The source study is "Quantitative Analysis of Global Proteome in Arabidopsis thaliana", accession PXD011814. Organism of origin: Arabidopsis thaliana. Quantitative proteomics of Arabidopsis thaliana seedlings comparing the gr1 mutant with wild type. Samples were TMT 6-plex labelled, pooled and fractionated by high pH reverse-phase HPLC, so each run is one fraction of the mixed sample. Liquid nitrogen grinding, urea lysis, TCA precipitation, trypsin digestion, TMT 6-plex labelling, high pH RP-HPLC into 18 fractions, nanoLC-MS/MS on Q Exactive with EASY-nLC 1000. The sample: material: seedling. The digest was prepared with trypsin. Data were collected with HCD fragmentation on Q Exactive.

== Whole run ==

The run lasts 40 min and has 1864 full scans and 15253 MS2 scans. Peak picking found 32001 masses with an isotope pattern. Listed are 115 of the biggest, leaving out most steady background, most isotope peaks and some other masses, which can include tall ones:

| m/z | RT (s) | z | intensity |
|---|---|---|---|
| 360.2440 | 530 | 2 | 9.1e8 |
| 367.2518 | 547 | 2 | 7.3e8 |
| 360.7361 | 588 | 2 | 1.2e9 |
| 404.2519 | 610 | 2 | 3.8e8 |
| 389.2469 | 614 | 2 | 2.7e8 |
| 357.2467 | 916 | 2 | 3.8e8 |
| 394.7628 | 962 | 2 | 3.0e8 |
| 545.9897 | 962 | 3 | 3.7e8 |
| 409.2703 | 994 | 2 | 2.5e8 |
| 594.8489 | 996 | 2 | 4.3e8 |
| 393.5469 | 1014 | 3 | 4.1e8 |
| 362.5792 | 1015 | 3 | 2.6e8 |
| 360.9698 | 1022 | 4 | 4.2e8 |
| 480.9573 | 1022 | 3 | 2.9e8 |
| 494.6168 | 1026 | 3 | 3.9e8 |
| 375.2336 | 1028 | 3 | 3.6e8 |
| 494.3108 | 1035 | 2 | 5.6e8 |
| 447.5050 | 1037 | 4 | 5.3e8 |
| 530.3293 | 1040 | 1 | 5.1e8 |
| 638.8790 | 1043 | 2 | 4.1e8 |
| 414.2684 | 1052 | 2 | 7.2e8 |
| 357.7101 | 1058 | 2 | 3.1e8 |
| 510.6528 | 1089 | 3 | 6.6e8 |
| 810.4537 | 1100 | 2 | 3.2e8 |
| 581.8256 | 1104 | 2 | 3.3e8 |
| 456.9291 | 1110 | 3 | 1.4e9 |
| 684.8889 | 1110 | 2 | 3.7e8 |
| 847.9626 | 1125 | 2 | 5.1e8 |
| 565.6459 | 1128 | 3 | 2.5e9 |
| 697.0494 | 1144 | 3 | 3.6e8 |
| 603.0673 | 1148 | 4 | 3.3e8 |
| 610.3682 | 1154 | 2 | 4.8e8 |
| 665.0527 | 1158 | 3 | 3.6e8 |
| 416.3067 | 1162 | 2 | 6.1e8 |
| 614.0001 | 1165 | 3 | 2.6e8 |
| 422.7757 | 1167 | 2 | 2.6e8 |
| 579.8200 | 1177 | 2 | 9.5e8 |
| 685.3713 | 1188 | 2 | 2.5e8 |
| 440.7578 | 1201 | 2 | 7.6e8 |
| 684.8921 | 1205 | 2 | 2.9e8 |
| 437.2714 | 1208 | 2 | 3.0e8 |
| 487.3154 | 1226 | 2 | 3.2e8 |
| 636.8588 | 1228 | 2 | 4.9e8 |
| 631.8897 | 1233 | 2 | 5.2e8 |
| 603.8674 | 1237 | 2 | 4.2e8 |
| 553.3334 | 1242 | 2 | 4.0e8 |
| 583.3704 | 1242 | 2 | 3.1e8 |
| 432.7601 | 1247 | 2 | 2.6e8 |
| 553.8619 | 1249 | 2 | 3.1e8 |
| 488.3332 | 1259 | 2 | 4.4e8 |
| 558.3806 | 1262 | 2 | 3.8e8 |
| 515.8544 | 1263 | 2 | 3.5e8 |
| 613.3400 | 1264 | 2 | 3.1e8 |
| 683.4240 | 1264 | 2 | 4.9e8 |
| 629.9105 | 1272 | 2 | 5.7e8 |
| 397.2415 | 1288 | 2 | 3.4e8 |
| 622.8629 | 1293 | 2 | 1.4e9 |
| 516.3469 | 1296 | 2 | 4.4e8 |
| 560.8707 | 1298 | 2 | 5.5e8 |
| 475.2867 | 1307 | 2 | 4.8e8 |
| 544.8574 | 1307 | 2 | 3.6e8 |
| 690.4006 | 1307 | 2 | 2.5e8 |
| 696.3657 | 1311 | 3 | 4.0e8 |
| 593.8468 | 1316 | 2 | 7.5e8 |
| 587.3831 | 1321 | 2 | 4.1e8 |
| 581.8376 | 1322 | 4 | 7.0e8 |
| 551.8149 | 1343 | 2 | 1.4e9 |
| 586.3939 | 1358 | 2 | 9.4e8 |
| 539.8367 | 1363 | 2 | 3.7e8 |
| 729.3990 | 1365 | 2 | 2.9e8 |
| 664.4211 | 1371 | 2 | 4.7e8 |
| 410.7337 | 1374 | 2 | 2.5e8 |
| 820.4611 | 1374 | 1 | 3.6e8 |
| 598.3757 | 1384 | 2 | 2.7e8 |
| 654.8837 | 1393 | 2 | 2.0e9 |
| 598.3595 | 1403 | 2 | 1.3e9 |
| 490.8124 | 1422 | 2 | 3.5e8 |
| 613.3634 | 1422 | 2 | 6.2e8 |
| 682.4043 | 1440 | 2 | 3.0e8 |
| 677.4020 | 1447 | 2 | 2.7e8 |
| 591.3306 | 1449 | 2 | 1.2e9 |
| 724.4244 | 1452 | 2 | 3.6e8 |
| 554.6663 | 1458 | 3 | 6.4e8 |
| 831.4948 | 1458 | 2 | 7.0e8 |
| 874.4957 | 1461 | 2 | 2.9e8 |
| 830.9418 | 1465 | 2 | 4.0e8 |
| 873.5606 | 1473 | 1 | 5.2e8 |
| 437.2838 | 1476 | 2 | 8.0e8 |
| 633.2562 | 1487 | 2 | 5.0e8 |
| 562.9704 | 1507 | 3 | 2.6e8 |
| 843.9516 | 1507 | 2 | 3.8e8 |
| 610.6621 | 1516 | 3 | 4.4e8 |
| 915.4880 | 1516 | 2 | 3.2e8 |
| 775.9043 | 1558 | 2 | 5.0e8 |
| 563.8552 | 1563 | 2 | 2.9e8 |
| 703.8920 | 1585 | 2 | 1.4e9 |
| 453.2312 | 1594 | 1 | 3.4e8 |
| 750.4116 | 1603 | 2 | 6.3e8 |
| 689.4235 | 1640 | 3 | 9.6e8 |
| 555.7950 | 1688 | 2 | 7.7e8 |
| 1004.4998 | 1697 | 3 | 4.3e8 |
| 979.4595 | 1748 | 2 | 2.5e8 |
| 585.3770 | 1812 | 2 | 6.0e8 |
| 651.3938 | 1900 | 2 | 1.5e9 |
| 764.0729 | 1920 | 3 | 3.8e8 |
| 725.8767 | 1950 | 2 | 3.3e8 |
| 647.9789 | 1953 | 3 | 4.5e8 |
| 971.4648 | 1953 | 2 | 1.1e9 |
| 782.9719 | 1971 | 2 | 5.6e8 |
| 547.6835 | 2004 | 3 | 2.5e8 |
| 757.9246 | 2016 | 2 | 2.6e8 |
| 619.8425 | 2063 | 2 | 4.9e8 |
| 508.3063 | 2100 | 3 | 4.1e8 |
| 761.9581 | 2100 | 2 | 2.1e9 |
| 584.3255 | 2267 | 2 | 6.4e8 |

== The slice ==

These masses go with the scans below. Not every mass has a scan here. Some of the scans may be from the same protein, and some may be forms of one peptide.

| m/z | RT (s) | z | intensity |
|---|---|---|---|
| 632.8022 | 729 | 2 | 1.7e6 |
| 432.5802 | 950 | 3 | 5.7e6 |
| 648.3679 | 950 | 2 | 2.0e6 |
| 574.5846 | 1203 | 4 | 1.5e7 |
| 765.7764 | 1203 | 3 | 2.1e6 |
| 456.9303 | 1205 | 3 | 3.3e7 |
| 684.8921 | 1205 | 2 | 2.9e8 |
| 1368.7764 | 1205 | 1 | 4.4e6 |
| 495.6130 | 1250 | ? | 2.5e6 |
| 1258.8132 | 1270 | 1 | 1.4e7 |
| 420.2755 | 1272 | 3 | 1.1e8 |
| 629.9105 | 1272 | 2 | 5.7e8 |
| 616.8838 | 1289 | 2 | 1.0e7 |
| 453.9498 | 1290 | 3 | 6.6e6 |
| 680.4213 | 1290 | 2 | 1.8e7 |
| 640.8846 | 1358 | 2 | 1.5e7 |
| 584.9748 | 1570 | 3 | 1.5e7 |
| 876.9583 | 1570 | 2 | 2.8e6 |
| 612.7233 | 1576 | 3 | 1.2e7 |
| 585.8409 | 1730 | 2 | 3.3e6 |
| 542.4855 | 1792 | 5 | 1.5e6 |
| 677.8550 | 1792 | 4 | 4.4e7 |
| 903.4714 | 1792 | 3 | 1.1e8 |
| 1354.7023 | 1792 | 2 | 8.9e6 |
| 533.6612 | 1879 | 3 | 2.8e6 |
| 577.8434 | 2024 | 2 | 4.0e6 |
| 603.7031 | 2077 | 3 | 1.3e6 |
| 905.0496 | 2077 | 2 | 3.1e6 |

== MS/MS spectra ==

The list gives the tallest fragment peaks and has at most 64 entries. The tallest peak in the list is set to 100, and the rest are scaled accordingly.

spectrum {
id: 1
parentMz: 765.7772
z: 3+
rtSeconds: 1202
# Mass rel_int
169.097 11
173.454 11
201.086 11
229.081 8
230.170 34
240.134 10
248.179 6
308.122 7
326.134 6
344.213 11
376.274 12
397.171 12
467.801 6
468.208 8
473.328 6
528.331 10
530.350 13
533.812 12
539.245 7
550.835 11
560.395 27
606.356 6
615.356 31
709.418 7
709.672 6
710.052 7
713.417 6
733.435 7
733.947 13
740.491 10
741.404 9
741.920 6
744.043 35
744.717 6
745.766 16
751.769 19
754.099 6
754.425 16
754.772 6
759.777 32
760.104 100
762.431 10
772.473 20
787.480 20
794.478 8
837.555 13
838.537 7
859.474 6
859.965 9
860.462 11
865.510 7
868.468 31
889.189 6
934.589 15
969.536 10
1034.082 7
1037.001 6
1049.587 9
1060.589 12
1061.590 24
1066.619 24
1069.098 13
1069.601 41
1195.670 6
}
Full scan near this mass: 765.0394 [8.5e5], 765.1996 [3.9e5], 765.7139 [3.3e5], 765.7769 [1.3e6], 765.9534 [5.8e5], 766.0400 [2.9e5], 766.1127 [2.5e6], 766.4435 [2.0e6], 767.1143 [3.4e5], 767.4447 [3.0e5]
Peptide call: [TMT6plex]-NIAIGRPDEATRPDALK[TMT6plex]
Confidence in the match: 90%
Ion assignments: 201.086 internal EA, 230.170 whole tag, 344.213 b1, 376.274 y1, 528.331 b3, 533.812 b8²⁺, 550.835 y8²⁺, 560.395 y3, 606.356 y9-H2O²⁺, 615.356 y9²⁺, 759.777 p-H2O³⁺, 760.104 p-NH3³⁺, 762.431 b12²⁺, 772.473 y5, 859.474 b14-H2O²⁺, 859.965 b14-NH3²⁺, 860.462 b14-NH3²⁺ isotope, 868.468 b14²⁺, 1049.587 b8-NH3, 1066.619 b8, 1195.670 b9

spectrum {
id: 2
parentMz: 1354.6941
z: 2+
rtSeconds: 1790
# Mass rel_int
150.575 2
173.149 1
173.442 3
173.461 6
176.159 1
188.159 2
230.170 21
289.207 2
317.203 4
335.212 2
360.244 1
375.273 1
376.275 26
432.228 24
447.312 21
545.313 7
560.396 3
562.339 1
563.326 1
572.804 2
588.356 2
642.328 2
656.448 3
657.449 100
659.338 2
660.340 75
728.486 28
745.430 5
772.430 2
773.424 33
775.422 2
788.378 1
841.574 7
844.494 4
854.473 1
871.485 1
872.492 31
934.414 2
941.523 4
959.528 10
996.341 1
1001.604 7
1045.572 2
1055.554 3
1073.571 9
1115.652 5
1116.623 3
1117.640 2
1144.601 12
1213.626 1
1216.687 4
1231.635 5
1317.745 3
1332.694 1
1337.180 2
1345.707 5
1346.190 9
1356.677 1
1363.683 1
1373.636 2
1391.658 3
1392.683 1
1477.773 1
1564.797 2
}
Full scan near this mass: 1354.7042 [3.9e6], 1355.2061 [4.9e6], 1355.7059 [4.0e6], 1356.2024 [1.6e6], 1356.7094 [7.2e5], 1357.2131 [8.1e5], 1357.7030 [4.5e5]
Peptide call: [TMT6plex]-SDLDIVSNASC[Carbamidomethyl]TTNC[Carbamidomethyl]LAPLAK[TMT6plex]
Confidence in the match: 90%
Ion assignments: 230.170 whole tag, 289.207 a1, 317.203 b1, 376.275 y1, 432.228 b2, 447.312 y2, 545.313 b3, 560.396 y3, 642.328 b4-H2O, 657.449 y4, 660.340 b4, 728.486 y5, 745.430 a5, 773.424 b5, 841.574 y6, 844.494 a6, 854.473 b6-H2O, 872.492 b6, 941.523 b7-H2O, 959.528 b7, 1001.604 y7, 1045.572 a8, 1055.554 b8-H2O, 1073.571 b8, 1115.652 y8, 1144.601 b9, 1213.626 b10-H2O, 1216.687 y9, 1231.635 b10, 1317.745 y10, 1345.707 p-H2O²⁺, 1346.190 p-NH3²⁺, 1373.636 b11-H2O, 1391.658 b11, 1477.773 y11, 1564.797 y12

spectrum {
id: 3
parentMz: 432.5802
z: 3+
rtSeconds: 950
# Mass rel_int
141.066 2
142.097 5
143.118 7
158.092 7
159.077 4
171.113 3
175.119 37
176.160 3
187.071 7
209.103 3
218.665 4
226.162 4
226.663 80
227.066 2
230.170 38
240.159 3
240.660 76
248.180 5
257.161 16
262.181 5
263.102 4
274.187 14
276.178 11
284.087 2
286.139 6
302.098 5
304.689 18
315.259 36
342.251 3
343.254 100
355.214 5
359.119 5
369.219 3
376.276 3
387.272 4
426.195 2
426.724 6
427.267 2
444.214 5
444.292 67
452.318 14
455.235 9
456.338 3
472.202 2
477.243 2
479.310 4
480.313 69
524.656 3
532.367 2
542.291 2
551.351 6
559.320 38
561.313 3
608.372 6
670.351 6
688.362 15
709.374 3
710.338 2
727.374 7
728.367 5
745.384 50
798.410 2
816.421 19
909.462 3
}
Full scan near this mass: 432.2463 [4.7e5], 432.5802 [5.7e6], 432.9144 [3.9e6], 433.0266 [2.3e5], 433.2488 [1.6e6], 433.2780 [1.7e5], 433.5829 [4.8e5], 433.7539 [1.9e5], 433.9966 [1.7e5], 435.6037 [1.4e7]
Peptide call: [TMT6plex]-IHAGEDGIVR
Confidence in the match: 99%
Ion assignments: 143.118 internal GI-CO, 158.092 y1-NH3, 159.077 internal GE-CO, 171.113 internal GI, 175.119 y1, 187.071 internal GE, 209.103 internal HA, 230.170 whole tag, 240.660 b2²⁺, 257.161 y2-NH3, 274.187 y2, 276.178 b3²⁺, 284.087 internal GED-H2O, 286.139 internal DGI, 302.098 internal GED, 304.689 b4²⁺, 315.259 a1, 343.254 b1, 359.119 internal GEDG, 387.272 y3, 426.724 b6²⁺, 427.267 y4-NH3, 444.292 y4, 452.318 a2, 455.235 b7²⁺, 477.243 y9²⁺, 480.313 b2, 542.291 y5-NH3, 551.351 b3, 559.320 y5, 561.313 b9²⁺, 608.372 b4, 670.351 y6-H2O, 688.362 y6, 727.374 y7-H2O, 745.384 y7, 798.410 y8-H2O, 816.421 y8, 909.462 b7

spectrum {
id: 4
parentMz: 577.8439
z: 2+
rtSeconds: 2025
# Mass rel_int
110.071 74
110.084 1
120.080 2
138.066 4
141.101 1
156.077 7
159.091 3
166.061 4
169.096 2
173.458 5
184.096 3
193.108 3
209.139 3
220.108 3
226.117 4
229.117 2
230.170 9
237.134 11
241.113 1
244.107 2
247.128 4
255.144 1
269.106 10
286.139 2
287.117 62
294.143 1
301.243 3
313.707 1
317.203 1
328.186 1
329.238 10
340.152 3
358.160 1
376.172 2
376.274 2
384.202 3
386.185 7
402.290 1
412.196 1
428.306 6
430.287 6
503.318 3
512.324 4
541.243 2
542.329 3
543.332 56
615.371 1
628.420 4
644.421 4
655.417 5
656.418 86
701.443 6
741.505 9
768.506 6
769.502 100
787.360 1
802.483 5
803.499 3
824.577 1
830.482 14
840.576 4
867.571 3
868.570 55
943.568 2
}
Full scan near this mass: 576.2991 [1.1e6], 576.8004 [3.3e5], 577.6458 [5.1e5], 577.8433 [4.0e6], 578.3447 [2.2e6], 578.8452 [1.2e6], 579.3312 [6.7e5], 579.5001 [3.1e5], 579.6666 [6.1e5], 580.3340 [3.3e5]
Peptide call: [TMT6plex]-VVDLIVHM
Confidence in the match: 99%
Ion assignments: 110.071 H immonium, 209.139 internal VH-CO, 229.117 internal DL, 230.170 whole tag, 237.134 internal VH, 269.106 y2-H2O, 287.117 y2, 301.243 a1, 328.186 internal VDL, 329.238 b1, 386.185 y3, 428.306 b2, 503.318 b7²⁺, 543.332 b3, 628.420 a4, 656.418 b4, 741.505 a5, 769.502 b5, 840.576 a6, 868.570 b6

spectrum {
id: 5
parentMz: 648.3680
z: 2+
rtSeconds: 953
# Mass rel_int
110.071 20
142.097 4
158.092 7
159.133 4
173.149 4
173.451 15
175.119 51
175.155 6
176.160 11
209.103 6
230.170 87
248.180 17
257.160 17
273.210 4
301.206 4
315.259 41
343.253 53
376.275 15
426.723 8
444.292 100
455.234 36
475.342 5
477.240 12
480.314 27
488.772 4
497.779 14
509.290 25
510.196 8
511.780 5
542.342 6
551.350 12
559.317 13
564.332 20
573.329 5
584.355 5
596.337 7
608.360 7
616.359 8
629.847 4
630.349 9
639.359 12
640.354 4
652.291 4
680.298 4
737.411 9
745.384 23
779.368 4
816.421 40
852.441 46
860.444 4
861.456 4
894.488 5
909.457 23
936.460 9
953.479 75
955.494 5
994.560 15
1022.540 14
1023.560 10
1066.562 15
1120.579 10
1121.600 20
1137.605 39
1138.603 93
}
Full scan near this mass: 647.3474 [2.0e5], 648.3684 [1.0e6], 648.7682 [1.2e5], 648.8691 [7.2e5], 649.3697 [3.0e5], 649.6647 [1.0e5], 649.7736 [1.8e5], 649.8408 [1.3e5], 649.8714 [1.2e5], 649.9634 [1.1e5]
The same neutral mass as scan 3, at another charge and at about the same time. The peaks in common include that scan's b7, b7²⁺, y1, y4, y5, y7, y8 and y9²⁺.
Peptide call: [TMT6plex]-IHAGEDGIVR
Confidence in the match: 99%
Ion assignments: 110.071 H immonium, 158.092 y1-NH3, 175.119 y1, 209.103 internal HA, 230.170 whole tag, 257.160 y2-NH3, 315.259 a1, 343.253 b1, 426.723 b6²⁺, 444.292 y4, 455.234 b7²⁺, 477.240 y9²⁺, 480.314 b2, 511.780 b8²⁺, 551.350 b3, 559.317 y5, 639.359 p-H2O²⁺, 737.411 b5, 745.384 y7, 816.421 y8, 852.441 b6, 909.457 b7, 936.460 y9-NH3, 953.479 y9, 1022.540 b8, 1121.600 b9

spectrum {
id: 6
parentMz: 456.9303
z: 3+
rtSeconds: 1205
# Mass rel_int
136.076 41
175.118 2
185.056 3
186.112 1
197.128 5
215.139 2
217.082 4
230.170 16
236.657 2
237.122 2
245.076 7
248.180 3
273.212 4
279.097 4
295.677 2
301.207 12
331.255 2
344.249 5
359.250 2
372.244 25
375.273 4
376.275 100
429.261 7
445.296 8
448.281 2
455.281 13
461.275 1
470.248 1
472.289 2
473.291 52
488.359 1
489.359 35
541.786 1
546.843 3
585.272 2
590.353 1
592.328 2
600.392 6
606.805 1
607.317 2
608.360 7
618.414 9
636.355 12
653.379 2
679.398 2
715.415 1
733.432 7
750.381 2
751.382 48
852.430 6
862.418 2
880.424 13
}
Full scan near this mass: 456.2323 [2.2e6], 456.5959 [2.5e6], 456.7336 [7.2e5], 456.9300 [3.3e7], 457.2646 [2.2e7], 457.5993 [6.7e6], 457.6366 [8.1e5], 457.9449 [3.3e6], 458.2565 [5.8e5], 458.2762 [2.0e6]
Peptide call: [TMT6plex]-AATYDEIK[TMT6plex]
Confidence in the match: 99%
Ion assignments: 136.076 Y immonium, 217.082 internal DE-CO, 230.170 whole tag, 245.076 internal DE, 273.212 a1, 279.097 internal YD, 301.207 b1, 344.249 a2, 359.250 y1-NH3, 372.244 b2, 376.275 y1, 445.296 a3, 455.281 b3-H2O, 473.291 b3, 489.359 y2, 600.392 y3-H2O, 608.360 a4, 636.355 b4, 715.415 y4-H2O, 733.432 y4, 751.382 b5, 852.430 a6, 862.418 b6-H2O, 880.424 b6

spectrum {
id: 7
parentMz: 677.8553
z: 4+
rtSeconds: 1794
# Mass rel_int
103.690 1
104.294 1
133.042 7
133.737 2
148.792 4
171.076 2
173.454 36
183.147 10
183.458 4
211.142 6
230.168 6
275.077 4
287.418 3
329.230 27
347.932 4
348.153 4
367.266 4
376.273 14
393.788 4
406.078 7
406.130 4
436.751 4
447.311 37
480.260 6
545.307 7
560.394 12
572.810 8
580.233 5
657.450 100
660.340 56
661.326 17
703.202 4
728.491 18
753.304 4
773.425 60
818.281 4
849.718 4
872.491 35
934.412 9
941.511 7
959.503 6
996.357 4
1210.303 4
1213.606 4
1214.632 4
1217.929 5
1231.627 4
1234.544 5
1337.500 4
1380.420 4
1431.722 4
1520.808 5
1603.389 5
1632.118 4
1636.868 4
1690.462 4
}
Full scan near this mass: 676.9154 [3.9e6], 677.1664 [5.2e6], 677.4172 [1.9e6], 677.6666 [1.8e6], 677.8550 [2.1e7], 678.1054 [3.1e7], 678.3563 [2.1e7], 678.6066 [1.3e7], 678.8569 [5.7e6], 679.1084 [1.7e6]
Same neutral mass as scan 2, in a different charge state and at about the same time. Recurring here: that scan's b5, b6, b10, y1, y2, y3, y4 and y5.
Peptide call: [TMT6plex]-SDLDIVSNASC[Carbamidomethyl]TTNC[Carbamidomethyl]LAPLAK[TMT6plex]
Confidence in the match: 99%
Ion assignments: 133.042 C(cam) immonium, 183.147 internal PL-CO, 211.142 internal PL, 230.168 whole tag, 329.230 y4²⁺, 376.273 y1, 447.311 y2, 545.307 b3, 560.394 y3, 657.450 y4, 660.340 b4, 728.491 y5, 773.425 b5, 872.491 b6, 941.511 b7-H2O, 959.503 y16-H2O²⁺, 1213.606 b10-H2O, 1231.627 b10

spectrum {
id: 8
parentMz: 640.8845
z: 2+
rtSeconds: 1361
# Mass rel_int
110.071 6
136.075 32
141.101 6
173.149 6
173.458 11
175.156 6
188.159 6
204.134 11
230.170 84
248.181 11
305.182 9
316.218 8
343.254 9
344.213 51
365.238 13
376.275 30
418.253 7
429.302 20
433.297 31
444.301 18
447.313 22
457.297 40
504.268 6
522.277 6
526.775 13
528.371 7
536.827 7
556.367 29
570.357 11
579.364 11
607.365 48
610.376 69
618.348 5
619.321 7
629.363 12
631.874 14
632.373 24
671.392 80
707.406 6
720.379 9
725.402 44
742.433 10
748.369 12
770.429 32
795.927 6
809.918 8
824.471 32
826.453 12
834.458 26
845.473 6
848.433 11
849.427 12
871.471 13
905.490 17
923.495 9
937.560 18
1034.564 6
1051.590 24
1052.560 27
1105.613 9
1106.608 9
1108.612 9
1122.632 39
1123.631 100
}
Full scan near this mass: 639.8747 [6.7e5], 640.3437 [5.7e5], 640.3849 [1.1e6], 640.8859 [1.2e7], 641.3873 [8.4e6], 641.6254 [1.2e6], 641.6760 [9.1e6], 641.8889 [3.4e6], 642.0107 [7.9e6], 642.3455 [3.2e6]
Peptide call: [TMT6plex]-NLVDYAK[TMT6plex]
Confidence in the match: 99%
Ion assignments: 136.075 Y immonium, 230.170 whole tag, 316.218 a1, 344.213 b1, 376.275 y1, 429.302 a2, 447.313 y2, 457.297 b2, 528.371 a3, 556.367 b3, 610.376 y3, 631.874 p-H2O²⁺, 632.373 p-NH3²⁺, 671.392 b4, 725.402 y4, 824.471 y5, 834.458 b5, 905.490 b6, 937.560 y6

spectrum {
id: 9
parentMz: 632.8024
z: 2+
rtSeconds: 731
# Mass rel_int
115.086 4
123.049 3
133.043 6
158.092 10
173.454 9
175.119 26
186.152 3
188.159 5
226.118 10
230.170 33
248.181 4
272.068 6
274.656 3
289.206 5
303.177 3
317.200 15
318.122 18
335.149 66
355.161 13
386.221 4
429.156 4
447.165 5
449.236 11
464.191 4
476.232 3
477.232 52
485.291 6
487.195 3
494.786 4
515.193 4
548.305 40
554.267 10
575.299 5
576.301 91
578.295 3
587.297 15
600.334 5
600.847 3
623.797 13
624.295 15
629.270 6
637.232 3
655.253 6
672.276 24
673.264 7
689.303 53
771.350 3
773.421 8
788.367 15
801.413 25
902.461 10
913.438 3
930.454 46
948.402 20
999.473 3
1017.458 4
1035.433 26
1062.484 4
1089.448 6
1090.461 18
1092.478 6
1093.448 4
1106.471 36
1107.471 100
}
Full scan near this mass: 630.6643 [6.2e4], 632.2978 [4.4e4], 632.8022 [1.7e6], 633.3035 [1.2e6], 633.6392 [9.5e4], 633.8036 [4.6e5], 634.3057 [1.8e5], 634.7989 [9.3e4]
Peptide call: [TMT6plex]-SC[Carbamidomethyl]VPQEC[Carbamidomethyl]R
Confidence in the match: 99%
Ion assignments: 133.043 C(cam) immonium, 158.092 y1-NH3, 175.119 y1, 226.118 internal PQ, 230.170 whole tag, 289.206 a1, 317.200 b1, 318.122 y2-NH3, 335.149 y2, 355.161 internal PQE, 447.165 y3-NH3, 449.236 a2, 464.191 y3, 477.232 b2, 515.193 internal PQEC[Carbamidomethyl], 548.305 a3, 576.301 b3, 623.797 p-H2O²⁺, 624.295 p-H2O²⁺ isotope, 672.276 y5-NH3, 689.303 y5, 771.350 y6-NH3, 773.421 a5, 788.367 y6, 801.413 b5, 902.461 a6, 930.454 b6, 948.402 y7

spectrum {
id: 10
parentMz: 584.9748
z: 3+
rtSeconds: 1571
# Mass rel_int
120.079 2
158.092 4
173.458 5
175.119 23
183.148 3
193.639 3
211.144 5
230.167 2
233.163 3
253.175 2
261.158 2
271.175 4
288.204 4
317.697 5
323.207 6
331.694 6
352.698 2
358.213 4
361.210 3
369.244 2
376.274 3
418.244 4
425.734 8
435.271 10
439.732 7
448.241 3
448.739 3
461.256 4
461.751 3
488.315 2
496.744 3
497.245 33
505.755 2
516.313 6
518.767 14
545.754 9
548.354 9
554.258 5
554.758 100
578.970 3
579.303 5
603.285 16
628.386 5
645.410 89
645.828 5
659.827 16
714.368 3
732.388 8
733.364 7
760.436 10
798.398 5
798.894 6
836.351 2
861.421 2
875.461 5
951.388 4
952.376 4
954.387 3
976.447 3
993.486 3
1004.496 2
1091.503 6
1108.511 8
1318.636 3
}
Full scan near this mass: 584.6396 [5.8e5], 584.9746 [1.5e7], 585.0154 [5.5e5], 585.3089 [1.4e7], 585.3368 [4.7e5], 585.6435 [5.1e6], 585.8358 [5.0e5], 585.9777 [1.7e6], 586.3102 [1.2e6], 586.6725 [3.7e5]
Peptide call: [TMT6plex]-RFESEDDPLFLR
Confidence in the match: 99%
Ion assignments: 120.079 F immonium, 158.092 y1-NH3, 175.119 y1, 183.148 internal PL-CO, 193.639 b1²⁺, 211.144 internal PL, 233.163 internal LF-CO, 261.158 internal LF, 271.175 y2-NH3, 288.204 y2, 323.207 y5²⁺, 331.694 b3²⁺, 358.213 internal PLF, 418.244 y3-NH3, 435.271 y3, 439.732 b5²⁺, 497.245 b6²⁺, 516.313 b2-NH3, 545.754 b7-H2O²⁺, 548.354 y4, 554.758 b7²⁺, 578.970 p-H2O³⁺, 579.303 p-NH3³⁺, 603.285 b8²⁺, 628.386 y5-NH3, 645.410 y5, 659.827 b9²⁺, 732.388 b4-NH3, 733.364 b10²⁺, 760.436 y6, 875.461 y7, 976.447 b6-NH3, 993.486 b6, 1004.496 y8, 1108.511 b7, 1318.636 b9

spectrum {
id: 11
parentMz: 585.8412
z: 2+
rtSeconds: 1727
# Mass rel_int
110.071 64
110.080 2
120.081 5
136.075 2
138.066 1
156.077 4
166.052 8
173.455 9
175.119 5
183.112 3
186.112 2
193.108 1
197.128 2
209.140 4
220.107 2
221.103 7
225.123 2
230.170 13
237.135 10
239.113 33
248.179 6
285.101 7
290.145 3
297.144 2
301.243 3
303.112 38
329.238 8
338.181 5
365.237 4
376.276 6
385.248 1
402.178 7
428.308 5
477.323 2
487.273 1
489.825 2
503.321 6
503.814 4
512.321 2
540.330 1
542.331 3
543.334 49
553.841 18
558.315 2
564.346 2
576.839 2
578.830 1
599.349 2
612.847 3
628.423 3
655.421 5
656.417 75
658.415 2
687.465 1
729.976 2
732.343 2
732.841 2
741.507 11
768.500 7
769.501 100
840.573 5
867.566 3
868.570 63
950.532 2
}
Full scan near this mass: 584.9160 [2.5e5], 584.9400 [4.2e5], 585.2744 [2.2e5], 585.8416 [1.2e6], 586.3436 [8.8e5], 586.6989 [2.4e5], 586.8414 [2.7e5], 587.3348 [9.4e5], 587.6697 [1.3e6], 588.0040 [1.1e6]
Against scan 4, this peptide measures about 15.99 Da heavier. Shared peaks include that scan's b1, b2, b3, b4, b5, b6 and b7²⁺. Shifted by that mass: scan 4's y2 to 303.112, y3 to 402.178.
Peptide call: [TMT6plex]-VVDLIVHM[Oxidation]
Confidence in the match: 99%
Ion assignments: 110.071 H immonium, 166.052 y1, 209.140 internal VH-CO, 230.170 whole tag, 237.135 internal VH, 239.113 y2-CH4SO, 285.101 y2-H2O, 301.243 a1, 303.112 y2, 329.238 b1, 338.181 y3-CH4SO, 402.178 y3, 428.308 b2, 503.321 b7²⁺, 543.334 b3, 553.841 p-CH4SO²⁺, 564.346 y5-CH4SO, 576.839 p-H2O²⁺, 628.423 a4, 656.417 b4, 741.507 a5, 769.501 b5, 840.573 a6, 868.570 b6

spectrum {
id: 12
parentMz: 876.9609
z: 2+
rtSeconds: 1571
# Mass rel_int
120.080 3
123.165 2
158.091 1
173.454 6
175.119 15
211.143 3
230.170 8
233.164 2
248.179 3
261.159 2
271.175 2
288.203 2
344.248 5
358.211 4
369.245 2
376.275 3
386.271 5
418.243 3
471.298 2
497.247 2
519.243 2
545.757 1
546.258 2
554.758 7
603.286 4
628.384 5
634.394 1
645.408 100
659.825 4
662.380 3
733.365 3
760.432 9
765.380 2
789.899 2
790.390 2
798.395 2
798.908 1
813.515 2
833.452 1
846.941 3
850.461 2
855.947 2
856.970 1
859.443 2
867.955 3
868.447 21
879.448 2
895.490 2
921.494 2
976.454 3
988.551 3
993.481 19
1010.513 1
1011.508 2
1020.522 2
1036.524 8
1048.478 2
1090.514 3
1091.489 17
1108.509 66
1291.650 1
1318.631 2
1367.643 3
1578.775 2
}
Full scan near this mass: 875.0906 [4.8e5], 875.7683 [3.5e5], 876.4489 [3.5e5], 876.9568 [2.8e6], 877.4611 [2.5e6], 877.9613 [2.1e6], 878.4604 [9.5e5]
Same neutral mass as scan 10, in a different charge state and at about the same time. Recurring here: scan 10's b8²⁺, b9, b9²⁺, b10²⁺, y1, y2, y5 and y6.
Peptide call: [TMT6plex]-RFESEDDPLFLR
Confidence in the match: 99%
Ion assignments: 120.080 F immonium, 158.091 y1-NH3, 175.119 y1, 211.143 internal PL, 230.170 whole tag, 233.164 internal LF-CO, 261.159 internal LF, 271.175 y2-NH3, 288.203 y2, 358.211 internal PLF, 386.271 b1, 418.243 y3-NH3, 471.298 internal PLFL, 497.247 b6²⁺, 545.757 b7-H2O²⁺, 546.258 b7-H2O²⁺ isotope, 554.758 b7²⁺, 603.286 b8²⁺, 628.384 y5-NH3, 634.394 a3, 645.408 y5, 659.825 b9²⁺, 662.380 b3, 733.365 b10²⁺, 760.432 y6, 789.899 b11²⁺, 867.955 p-H2O²⁺, 868.447 p-NH3²⁺, 976.454 b6-NH3, 993.481 b6, 1090.514 b7-H2O, 1091.489 b7-NH3, 1108.509 b7, 1318.631 b9, 1367.643 y11, 1578.775 b11

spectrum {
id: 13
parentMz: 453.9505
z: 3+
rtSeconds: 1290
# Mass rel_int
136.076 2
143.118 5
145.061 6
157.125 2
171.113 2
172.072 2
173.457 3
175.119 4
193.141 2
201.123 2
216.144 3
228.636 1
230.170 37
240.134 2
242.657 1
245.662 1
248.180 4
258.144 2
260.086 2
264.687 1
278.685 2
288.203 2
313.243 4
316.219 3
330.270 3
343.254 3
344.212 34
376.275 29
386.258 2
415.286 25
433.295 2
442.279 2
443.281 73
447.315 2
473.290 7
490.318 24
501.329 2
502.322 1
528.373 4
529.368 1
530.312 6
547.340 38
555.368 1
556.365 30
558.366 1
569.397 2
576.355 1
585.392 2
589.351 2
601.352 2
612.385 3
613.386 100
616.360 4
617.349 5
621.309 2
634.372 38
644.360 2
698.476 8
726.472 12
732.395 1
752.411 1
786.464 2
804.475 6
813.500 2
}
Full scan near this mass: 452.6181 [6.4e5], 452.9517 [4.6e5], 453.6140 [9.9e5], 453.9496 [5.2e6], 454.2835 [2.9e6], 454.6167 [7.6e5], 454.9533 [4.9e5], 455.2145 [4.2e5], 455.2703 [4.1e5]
Peptide call: [TMT6plex]-NVIGLSGNK[TMT6plex]
Confidence in the match: 99%
Ion assignments: 143.118 internal IG-CO, 145.061 internal SG, 171.113 internal IG, 172.072 internal GN, 201.123 internal LS, 230.170 whole tag, 240.134 internal GLS-H2O, 245.662 y2²⁺, 258.144 internal GLS, 316.219 a1, 344.212 b1, 376.275 y1, 415.286 a2, 443.281 b2, 473.290 y2-NH3, 490.318 y2, 528.373 a3, 530.312 y3-NH3, 547.340 y3, 556.365 b3, 585.392 a4, 613.386 b4, 616.360 y4-H2O, 617.349 y4-NH3, 634.372 y4, 698.476 a5, 726.472 b5, 786.464 y6-H2O, 804.475 y6, 813.500 b6

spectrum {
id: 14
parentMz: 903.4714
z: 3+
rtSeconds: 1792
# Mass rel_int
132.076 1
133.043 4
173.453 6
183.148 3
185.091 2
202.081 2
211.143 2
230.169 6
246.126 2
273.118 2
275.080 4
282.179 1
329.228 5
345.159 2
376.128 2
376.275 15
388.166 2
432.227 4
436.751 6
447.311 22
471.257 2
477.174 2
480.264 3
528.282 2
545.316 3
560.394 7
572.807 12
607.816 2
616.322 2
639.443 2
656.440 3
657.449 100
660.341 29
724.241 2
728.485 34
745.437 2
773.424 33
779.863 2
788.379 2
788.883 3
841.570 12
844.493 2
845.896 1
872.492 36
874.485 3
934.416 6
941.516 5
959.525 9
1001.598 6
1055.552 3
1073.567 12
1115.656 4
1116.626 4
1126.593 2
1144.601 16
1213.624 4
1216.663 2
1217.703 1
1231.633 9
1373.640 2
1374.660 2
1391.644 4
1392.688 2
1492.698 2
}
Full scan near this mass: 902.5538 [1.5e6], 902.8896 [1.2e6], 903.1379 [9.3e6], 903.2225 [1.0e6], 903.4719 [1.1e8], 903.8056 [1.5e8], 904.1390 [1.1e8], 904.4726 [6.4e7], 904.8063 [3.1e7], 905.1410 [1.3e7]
Same neutral mass as scan 7, in a different charge state and at about the same time. Recurring here: scan 7's b6, b10, y1, y2, y3, y4, y4²⁺ and y5.
Peptide call: [TMT6plex]-SDLDIVSNASC[Carbamidomethyl]TTNC[Carbamidomethyl]LAPLAK[TMT6plex]
Confidence in the match: 99%
Ion assignments: 133.043 C(cam) immonium, 183.148 internal PL-CO, 202.081 internal SN, 211.143 internal PL, 230.169 whole tag, 273.118 internal SNA, 275.080 internal NC[Carbamidomethyl], 282.179 internal LAP, 329.228 y4²⁺, 345.159 internal C[Carbamidomethyl]LA, 376.128 internal TNC[Carbamidomethyl], 376.275 y1, 388.166 internal NC[Carbamidomethyl]L, 432.227 b2, 447.311 y2, 477.174 internal C[Carbamidomethyl]TTN, 545.316 b3, 560.394 y3, 657.449 y4, 660.341 b4, 728.485 y5, 773.424 b5, 841.570 y6, 844.493 a6, 872.492 b6, 941.516 b7-H2O, 959.525 b7, 1001.598 y7, 1055.552 b8-H2O, 1073.567 b8, 1126.593 b9-H2O, 1144.601 b9, 1213.624 b10-H2O, 1231.633 b10, 1373.640 b11-H2O, 1492.698 b12

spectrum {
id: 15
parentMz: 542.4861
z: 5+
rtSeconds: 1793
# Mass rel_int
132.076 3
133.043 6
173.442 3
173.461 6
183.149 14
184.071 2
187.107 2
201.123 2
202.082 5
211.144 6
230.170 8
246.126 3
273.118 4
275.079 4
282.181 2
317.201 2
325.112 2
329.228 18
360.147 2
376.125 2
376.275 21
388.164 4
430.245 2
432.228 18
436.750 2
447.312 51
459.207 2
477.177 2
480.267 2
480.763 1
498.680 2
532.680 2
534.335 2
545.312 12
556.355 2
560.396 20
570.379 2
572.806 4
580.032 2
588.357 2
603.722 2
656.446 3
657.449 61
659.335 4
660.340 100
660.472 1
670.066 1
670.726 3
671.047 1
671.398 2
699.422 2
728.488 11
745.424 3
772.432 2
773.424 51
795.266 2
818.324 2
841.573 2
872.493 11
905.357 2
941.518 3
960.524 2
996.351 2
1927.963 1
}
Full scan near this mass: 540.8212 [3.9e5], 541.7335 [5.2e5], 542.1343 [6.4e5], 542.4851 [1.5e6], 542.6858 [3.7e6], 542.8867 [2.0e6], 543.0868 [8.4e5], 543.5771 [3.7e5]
Same neutral mass as scan 14, at another charge and at about the same time. Recurring here: scan 14's b6, y1, y2, y3, y4, y4²⁺, y5 and y6.
Peptide call: [TMT6plex]-SDLDIVSNASC[Carbamidomethyl]TTNC[Carbamidomethyl]LAPLAK[TMT6plex]
Confidence in the match: 99%
Ion assignments: 133.043 C(cam) immonium, 183.149 internal PL-CO, 184.071 internal SN-H2O, 187.107 internal VS, 202.082 internal SN, 211.144 internal PL, 230.170 whole tag, 273.118 internal SNA, 275.079 internal NC[Carbamidomethyl], 282.181 internal LAP, 317.201 b1, 329.228 y4²⁺, 376.275 y1, 388.164 internal NC[Carbamidomethyl]L, 432.228 b2, 447.312 y2, 477.177 internal C[Carbamidomethyl]TTN, 545.312 b3, 560.396 y3, 657.449 y4, 660.340 b4, 728.488 y5, 745.424 a5, 773.424 b5, 841.573 y6, 872.493 b6, 941.518 b7-H2O

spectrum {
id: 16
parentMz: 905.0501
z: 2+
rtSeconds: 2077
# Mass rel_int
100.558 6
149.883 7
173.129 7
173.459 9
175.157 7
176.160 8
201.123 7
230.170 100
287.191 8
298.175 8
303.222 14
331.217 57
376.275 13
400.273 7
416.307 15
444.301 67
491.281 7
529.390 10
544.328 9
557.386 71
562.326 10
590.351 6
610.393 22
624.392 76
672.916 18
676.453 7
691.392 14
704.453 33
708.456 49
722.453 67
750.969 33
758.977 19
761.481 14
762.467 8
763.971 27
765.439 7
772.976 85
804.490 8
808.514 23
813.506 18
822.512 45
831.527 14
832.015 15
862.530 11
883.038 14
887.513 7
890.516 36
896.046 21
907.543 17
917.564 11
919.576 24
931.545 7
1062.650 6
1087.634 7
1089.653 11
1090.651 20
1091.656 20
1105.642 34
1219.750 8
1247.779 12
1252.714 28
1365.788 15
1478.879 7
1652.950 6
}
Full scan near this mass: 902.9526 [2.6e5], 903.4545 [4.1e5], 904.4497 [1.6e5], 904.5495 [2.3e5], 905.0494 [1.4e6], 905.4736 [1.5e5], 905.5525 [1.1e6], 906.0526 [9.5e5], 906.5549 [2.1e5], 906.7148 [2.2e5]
Peptide call: [TMT6plex]-TLLFGEK[TMT6plex]PVTVF
Confidence in the match: 99%
Ion assignments: 173.129 internal VT-CO, 201.123 internal VT, 230.170 whole tag, 298.175 internal PVT, 303.222 a1, 331.217 b1, 416.307 a2, 444.301 b2, 529.390 a3, 544.328 y8-H2O²⁺, 557.386 b3, 562.326 y5, 624.392 b7²⁺, 672.916 b8²⁺, 691.392 internal FGEK[TMT6plex], 704.453 b4, 722.453 b9²⁺, 761.481 b5, 763.971 b10-H2O²⁺, 772.976 b10²⁺, 813.506 b11-H2O²⁺, 822.512 b11²⁺, 890.516 b6, 896.046 p-H2O²⁺, 919.576 y6, 1087.634 y8-H2O, 1105.642 y8, 1247.779 b7, 1252.714 y9, 1365.788 y10, 1478.879 y11

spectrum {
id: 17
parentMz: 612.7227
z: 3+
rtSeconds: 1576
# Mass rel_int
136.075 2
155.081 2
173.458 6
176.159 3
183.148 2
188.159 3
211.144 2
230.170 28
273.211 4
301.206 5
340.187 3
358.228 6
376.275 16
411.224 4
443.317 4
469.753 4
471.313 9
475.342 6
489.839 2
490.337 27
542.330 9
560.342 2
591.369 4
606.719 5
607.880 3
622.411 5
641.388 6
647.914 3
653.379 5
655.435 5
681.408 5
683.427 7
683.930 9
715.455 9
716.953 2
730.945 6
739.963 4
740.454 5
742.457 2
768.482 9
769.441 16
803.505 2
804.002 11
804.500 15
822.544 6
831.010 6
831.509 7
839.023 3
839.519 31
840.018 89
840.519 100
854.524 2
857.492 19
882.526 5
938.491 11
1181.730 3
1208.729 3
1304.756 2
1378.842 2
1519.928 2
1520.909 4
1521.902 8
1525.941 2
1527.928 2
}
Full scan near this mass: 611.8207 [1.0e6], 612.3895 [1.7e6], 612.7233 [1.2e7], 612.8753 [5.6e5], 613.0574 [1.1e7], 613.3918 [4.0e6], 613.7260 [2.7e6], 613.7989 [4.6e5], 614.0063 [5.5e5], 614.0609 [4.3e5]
Peptide call: [TMT6plex]-AGIALSDK[TMT6plex]FVK[TMT6plex]
Confidence in the match: 99%
Ion assignments: 230.170 whole tag, 273.211 a1, 301.206 b1, 358.228 b2, 376.275 y1, 443.317 a3, 471.313 b3, 475.342 y2, 490.337 y4²⁺, 591.369 y6²⁺, 606.719 p-H2O³⁺, 607.880 b8²⁺, 622.411 y3, 647.914 y7²⁺, 655.435 b5, 681.408 b9²⁺, 683.427 y8²⁺, 683.930 y8²⁺ isotope, 730.945 b10²⁺, 739.963 y9²⁺, 742.457 b6, 768.482 y10²⁺, 857.492 b7, 1181.730 y6

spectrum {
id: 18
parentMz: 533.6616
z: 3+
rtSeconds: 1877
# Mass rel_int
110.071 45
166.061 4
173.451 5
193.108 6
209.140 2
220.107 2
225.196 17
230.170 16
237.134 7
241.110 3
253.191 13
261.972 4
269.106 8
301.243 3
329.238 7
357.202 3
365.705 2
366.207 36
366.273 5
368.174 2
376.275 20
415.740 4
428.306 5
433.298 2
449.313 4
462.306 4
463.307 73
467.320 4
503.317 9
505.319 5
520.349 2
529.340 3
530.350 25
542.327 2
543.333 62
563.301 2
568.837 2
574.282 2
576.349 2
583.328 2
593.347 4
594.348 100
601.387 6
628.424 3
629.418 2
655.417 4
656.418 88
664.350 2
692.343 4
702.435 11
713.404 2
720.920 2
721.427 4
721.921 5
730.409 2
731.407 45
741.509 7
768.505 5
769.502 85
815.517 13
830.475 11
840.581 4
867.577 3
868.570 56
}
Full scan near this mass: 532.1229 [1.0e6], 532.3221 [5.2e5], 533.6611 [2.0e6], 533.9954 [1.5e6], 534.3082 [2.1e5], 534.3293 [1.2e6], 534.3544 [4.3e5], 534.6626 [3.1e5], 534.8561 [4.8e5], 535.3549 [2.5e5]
Against scan 4, this peptide measures about 444.29 Da heavier. The peaks in common include that scan's b1, b2, b3, b4, b5, b6 and b7²⁺. Moved by the same mass: scan 4's y2 to 731.407 (y4 here), y3 to 830.475 (y5 here).
Peptide call: [TMT6plex]-VVDLIVHMSK[TMT6plex]
Confidence in the match: 99%
Ion assignments: 110.071 H immonium, 209.140 internal VH-CO, 230.170 whole tag, 237.134 internal VH, 241.110 internal HM-CO, 269.106 internal HM, 301.243 a1, 329.238 b1, 357.202 y4-H2O²⁺, 366.207 y4²⁺, 368.174 internal VHM, 376.275 y1, 415.740 y5²⁺, 428.306 b2, 463.307 y2, 503.317 b7²⁺, 543.333 b3, 568.837 b8²⁺, 594.348 y3, 628.424 a4, 656.418 b4, 731.407 y4, 741.509 a5, 769.502 b5, 830.475 y5, 840.581 a6, 868.570 b6

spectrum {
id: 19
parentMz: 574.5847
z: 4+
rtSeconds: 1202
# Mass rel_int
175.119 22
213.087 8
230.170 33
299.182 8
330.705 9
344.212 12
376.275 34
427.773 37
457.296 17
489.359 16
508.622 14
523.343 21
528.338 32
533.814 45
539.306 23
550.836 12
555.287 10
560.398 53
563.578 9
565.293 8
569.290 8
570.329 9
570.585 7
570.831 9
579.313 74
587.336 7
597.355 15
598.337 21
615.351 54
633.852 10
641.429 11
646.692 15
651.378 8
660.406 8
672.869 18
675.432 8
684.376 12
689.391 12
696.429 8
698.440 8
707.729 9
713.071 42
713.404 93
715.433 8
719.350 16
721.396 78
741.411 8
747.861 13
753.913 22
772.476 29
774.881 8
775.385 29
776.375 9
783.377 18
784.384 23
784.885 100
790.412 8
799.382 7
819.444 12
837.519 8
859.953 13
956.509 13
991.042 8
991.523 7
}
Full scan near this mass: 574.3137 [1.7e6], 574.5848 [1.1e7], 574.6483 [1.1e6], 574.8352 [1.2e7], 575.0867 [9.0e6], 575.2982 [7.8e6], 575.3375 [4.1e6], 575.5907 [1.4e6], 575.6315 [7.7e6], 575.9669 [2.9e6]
The same neutral mass as scan 1, at another charge and at about the same time. Recurring here: scan 1's b1, b3, b8²⁺, y1, y3, y5, y8²⁺ and y9²⁺.
Peptide call: [TMT6plex]-NIAIGRPDEATRPDALK[TMT6plex]
Confidence in the match: 99%
Ion assignments: 213.087 internal PD, 230.170 whole tag, 344.212 b1, 376.275 y1, 427.773 b6²⁺, 457.296 b2, 489.359 y2, 508.622 b12³⁺, 528.338 b3, 533.814 b8²⁺, 550.836 y8²⁺, 560.398 y3, 570.329 p-NH3⁴⁺, 570.585 p-NH3⁴⁺ isotope, 570.831 p-NH3⁴⁺ 2nd isotope, 579.313 b14³⁺, 598.337 b9²⁺, 615.351 y9²⁺, 633.852 b10²⁺, 651.378 y16³⁺, 672.869 y10²⁺, 675.432 y4, 684.376 b11²⁺, 698.440 b5, 721.396 y11²⁺, 753.913 b12-NH3²⁺, 772.476 y5, 819.444 y13-NH3²⁺, 837.519 b6-NH3, 859.953 b14-NH3²⁺

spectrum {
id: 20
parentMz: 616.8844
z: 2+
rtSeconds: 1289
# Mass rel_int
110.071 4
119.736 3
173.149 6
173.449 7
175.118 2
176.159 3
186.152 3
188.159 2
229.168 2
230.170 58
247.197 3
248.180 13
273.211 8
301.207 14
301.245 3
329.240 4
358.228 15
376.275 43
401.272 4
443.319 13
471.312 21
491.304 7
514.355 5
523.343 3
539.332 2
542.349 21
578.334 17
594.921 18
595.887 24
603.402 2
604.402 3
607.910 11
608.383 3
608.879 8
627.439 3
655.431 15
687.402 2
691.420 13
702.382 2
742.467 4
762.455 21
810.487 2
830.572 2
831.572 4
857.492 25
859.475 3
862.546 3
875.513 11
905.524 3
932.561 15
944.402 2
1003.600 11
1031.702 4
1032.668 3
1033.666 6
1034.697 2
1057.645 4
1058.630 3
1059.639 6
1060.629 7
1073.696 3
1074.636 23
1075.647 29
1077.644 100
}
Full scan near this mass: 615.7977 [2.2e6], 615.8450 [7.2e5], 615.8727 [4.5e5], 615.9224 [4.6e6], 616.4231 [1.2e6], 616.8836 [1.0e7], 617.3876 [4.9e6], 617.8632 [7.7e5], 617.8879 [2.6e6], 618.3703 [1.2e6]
Against scan 17, this peptide measures about 603.39 Da lighter. Recurring here: scan 17's b1, b2, b3, b5, b6, b7 and y1. Moved by the same mass: that scan's y6 to 578.334 (y3 here).
Peptide call: [TMT6plex]-AGIALSDK[TMT6plex]
Confidence in the match: 99%
Ion assignments: 230.170 whole tag, 273.211 a1, 301.207 b1, 358.228 b2, 376.275 y1, 443.319 a3, 471.312 b3, 491.304 y2, 514.355 a4, 542.349 b4, 578.334 y3, 627.439 a5, 655.431 b5, 691.420 y4, 742.467 b6, 762.455 y5, 857.492 b7, 932.561 y7

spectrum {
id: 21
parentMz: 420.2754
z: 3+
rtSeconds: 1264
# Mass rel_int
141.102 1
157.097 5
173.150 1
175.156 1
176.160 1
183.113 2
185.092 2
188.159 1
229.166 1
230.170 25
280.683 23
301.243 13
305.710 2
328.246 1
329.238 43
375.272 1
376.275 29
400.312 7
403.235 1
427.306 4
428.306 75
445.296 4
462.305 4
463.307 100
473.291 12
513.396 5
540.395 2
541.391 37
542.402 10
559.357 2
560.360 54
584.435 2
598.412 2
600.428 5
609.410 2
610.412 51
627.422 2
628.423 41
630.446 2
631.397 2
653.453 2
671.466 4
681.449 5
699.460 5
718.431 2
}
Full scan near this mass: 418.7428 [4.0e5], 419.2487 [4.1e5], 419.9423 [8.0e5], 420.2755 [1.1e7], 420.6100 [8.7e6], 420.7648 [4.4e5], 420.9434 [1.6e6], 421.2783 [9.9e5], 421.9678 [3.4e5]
Peptide call: [TMT6plex]-VVISAPSK[TMT6plex]
Confidence in the match: 99%
Ion assignments: 157.097 internal PS-CO, 185.092 internal PS, 230.170 whole tag, 280.683 y3²⁺, 301.243 a1, 329.238 b1, 376.275 y1, 400.312 a2, 428.306 b2, 445.296 y2-H2O, 463.307 y2, 513.396 a3, 541.391 b3, 560.360 y3, 600.428 a4, 610.412 b4-H2O, 628.423 b4, 631.397 y4, 671.466 a5, 681.449 b5-H2O, 699.460 b5, 718.431 y5

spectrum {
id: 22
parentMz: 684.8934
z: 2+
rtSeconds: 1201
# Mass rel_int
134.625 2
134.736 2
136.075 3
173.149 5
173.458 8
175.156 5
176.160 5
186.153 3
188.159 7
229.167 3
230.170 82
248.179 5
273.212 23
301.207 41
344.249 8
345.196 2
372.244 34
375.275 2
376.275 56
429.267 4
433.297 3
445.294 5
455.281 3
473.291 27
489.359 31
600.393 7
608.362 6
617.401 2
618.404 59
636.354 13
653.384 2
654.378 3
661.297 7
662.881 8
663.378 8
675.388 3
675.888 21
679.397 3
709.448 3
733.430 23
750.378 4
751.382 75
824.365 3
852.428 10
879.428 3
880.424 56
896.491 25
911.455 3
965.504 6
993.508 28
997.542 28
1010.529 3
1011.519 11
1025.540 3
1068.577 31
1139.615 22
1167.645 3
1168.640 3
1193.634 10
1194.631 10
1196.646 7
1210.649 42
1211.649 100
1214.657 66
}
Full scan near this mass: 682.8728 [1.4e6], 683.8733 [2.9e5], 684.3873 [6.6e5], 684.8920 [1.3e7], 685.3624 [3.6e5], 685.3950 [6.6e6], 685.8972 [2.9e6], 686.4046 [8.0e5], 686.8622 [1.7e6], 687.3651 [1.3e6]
Same neutral mass as scan 6, at another charge and at about the same time. Shared peaks include that scan's b2, b3, b4, b5, b6, y1, y2 and y4.
Peptide call: [TMT6plex]-AATYDEIK[TMT6plex]
Confidence in the match: 99%
Ion assignments: 136.075 Y immonium, 230.170 whole tag, 273.212 a1, 301.207 b1, 344.249 a2, 372.244 b2, 376.275 y1, 445.294 a3, 455.281 b3-H2O, 473.291 b3, 489.359 y2, 600.393 y3-H2O, 608.362 a4, 618.404 y3, 636.354 b4, 675.888 p-H2O²⁺, 733.430 y4, 751.382 b5, 852.428 a6, 880.424 b6, 896.491 y5, 993.508 b7, 997.542 y6, 1068.577 y7
Probably co-isolated: [TMT6plex]-DGGSDYLGK[TMT6plex], 2+, precursor 685.37. Ions: 433.297 y2, 661.297 b5, 709.448 y4, 824.365 b6, 1025.540 y8

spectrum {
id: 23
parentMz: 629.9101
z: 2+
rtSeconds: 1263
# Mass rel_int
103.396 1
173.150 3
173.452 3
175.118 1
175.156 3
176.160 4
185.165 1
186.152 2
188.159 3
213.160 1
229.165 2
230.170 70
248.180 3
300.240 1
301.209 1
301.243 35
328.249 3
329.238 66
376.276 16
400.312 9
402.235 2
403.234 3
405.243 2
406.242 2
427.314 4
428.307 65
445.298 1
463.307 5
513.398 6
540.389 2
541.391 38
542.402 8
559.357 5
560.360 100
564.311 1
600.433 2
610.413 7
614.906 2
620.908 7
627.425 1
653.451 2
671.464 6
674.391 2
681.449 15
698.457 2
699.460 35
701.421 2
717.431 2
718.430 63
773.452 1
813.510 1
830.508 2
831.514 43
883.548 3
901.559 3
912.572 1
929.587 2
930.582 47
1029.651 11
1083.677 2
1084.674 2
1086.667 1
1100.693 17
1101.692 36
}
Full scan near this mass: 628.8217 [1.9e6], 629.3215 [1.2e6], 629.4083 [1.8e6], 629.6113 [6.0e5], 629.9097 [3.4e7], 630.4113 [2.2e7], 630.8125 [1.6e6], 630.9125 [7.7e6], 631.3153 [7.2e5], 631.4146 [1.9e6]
The same neutral mass as scan 21, in a different charge state and at about the same time. Shared peaks include scan 21's b1, b2, b3, b5, y1, y2, y3 and y5.
Peptide call: [TMT6plex]-VVISAPSK[TMT6plex]
Confidence in the match: 98%
Ion assignments: 185.165 internal VI-CO, 213.160 internal VI, 230.170 whole tag, 301.243 a1, 329.238 b1, 376.276 y1, 400.312 a2, 428.307 b2, 445.298 y2-H2O, 463.307 y2, 513.398 a3, 541.391 b3, 560.360 y3, 610.413 b4-H2O, 620.908 p-H2O²⁺, 671.464 a5, 681.449 b5-H2O, 699.460 b5, 718.430 y5, 813.510 y6-H2O, 831.514 y6, 883.548 b7, 912.572 y7-H2O, 930.582 y7

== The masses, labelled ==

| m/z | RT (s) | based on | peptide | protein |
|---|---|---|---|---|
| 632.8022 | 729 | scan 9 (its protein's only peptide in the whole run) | [TMT6plex]-SC[Carbamidomethyl]VPQEC[Carbamidomethyl]R | CER1 (rests on one peptide) |
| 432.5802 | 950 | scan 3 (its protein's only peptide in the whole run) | [TMT6plex]-IHAGEDGIVR | UGT72B2 (rests on one peptide) |
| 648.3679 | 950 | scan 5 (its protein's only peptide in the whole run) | [TMT6plex]-IHAGEDGIVR | UGT72B2 (rests on one peptide) |
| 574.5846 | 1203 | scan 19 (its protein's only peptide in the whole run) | [TMT6plex]-NIAIGRPDEATRPDALK[TMT6plex] | TIP1-1 (rests on one peptide) |
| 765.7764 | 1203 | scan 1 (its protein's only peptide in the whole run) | [TMT6plex]-NIAIGRPDEATRPDALK[TMT6plex] | TIP1-1 (rests on one peptide) |
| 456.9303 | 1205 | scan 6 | [TMT6plex]-AATYDEIK[TMT6plex] | GAPC2 (or a close relative) |
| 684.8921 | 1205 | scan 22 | [TMT6plex]-AATYDEIK[TMT6plex] | GAPC2 (or a close relative) |
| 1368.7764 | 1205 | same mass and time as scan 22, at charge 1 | [TMT6plex]-AATYDEIK[TMT6plex] | GAPC2 (or a close relative) |
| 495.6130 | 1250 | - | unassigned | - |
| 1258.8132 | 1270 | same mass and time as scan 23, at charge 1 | [TMT6plex]-VVISAPSK[TMT6plex] | GAPC2 (or a close relative) |
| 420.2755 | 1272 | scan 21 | [TMT6plex]-VVISAPSK[TMT6plex] | GAPC2 (or a close relative) |
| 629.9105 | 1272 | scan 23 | [TMT6plex]-VVISAPSK[TMT6plex] | GAPC2 (or a close relative) |
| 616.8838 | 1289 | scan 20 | [TMT6plex]-AGIALSDK[TMT6plex] | GAPC2 (or a close relative) |
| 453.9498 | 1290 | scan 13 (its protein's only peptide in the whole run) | [TMT6plex]-NVIGLSGNK[TMT6plex] | ASPG1 (rests on one peptide) |
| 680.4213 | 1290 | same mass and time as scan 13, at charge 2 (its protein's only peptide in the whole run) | [TMT6plex]-NVIGLSGNK[TMT6plex] | ASPG1 (rests on one peptide) |
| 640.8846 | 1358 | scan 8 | [TMT6plex]-NLVDYAK[TMT6plex] | CYP73A5 |
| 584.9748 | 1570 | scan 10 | [TMT6plex]-RFESEDDPLFLR | CYP73A5 |
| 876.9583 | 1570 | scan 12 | [TMT6plex]-RFESEDDPLFLR | CYP73A5 |
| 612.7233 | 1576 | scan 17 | [TMT6plex]-AGIALSDK[TMT6plex]FVK[TMT6plex] | GAPC2 (or a close relative) |
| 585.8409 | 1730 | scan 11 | [TMT6plex]-VVDLIVHM[Oxidation] | GAPC2 (or a close relative) |
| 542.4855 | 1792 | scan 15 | [TMT6plex]-SDLDIVSNASC[Carbamidomethyl]TTNC[Carbamidomethyl]LAPLAK[TMT6plex] | GAPC2 (or a close relative) |
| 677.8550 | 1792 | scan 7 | [TMT6plex]-SDLDIVSNASC[Carbamidomethyl]TTNC[Carbamidomethyl]LAPLAK[TMT6plex] | GAPC2 (or a close relative) |
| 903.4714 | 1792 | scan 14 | [TMT6plex]-SDLDIVSNASC[Carbamidomethyl]TTNC[Carbamidomethyl]LAPLAK[TMT6plex] | GAPC2 (or a close relative) |
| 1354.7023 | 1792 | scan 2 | [TMT6plex]-SDLDIVSNASC[Carbamidomethyl]TTNC[Carbamidomethyl]LAPLAK[TMT6plex] | GAPC2 (or a close relative) |
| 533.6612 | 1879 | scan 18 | [TMT6plex]-VVDLIVHMSK[TMT6plex] | GAPC2 (or a close relative) |
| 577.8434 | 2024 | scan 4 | [TMT6plex]-VVDLIVHM | GAPC2 (or a close relative) |
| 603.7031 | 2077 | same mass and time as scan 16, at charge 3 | [TMT6plex]-TLLFGEK[TMT6plex]PVTVF | GAPC2 (or a close relative) |
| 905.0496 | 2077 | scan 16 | [TMT6plex]-TLLFGEK[TMT6plex]PVTVF | GAPC2 (or a close relative) |

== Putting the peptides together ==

- Scans 2, 4, 6, 7, 11, 14, 15, 16, 17, 18, 20, 21, 22 and 23: 8 peptides of Glyceraldehyde-3-phosphate dehydrogenase GAPC2, cytosolic (GAPC2, Q9FX54). These scans cover residues 70-81, 123-130, 146-166, 256-263, 303-313 and 328-337 of its 338 residues. Each could also come from a close relative.
- Scans 8, 10 and 12: 2 peptides of Trans-cinnamate 4-monooxygenase (CYP73A5, P92994). These scans cover residues 57-63 and 194-205 of its 505 residues.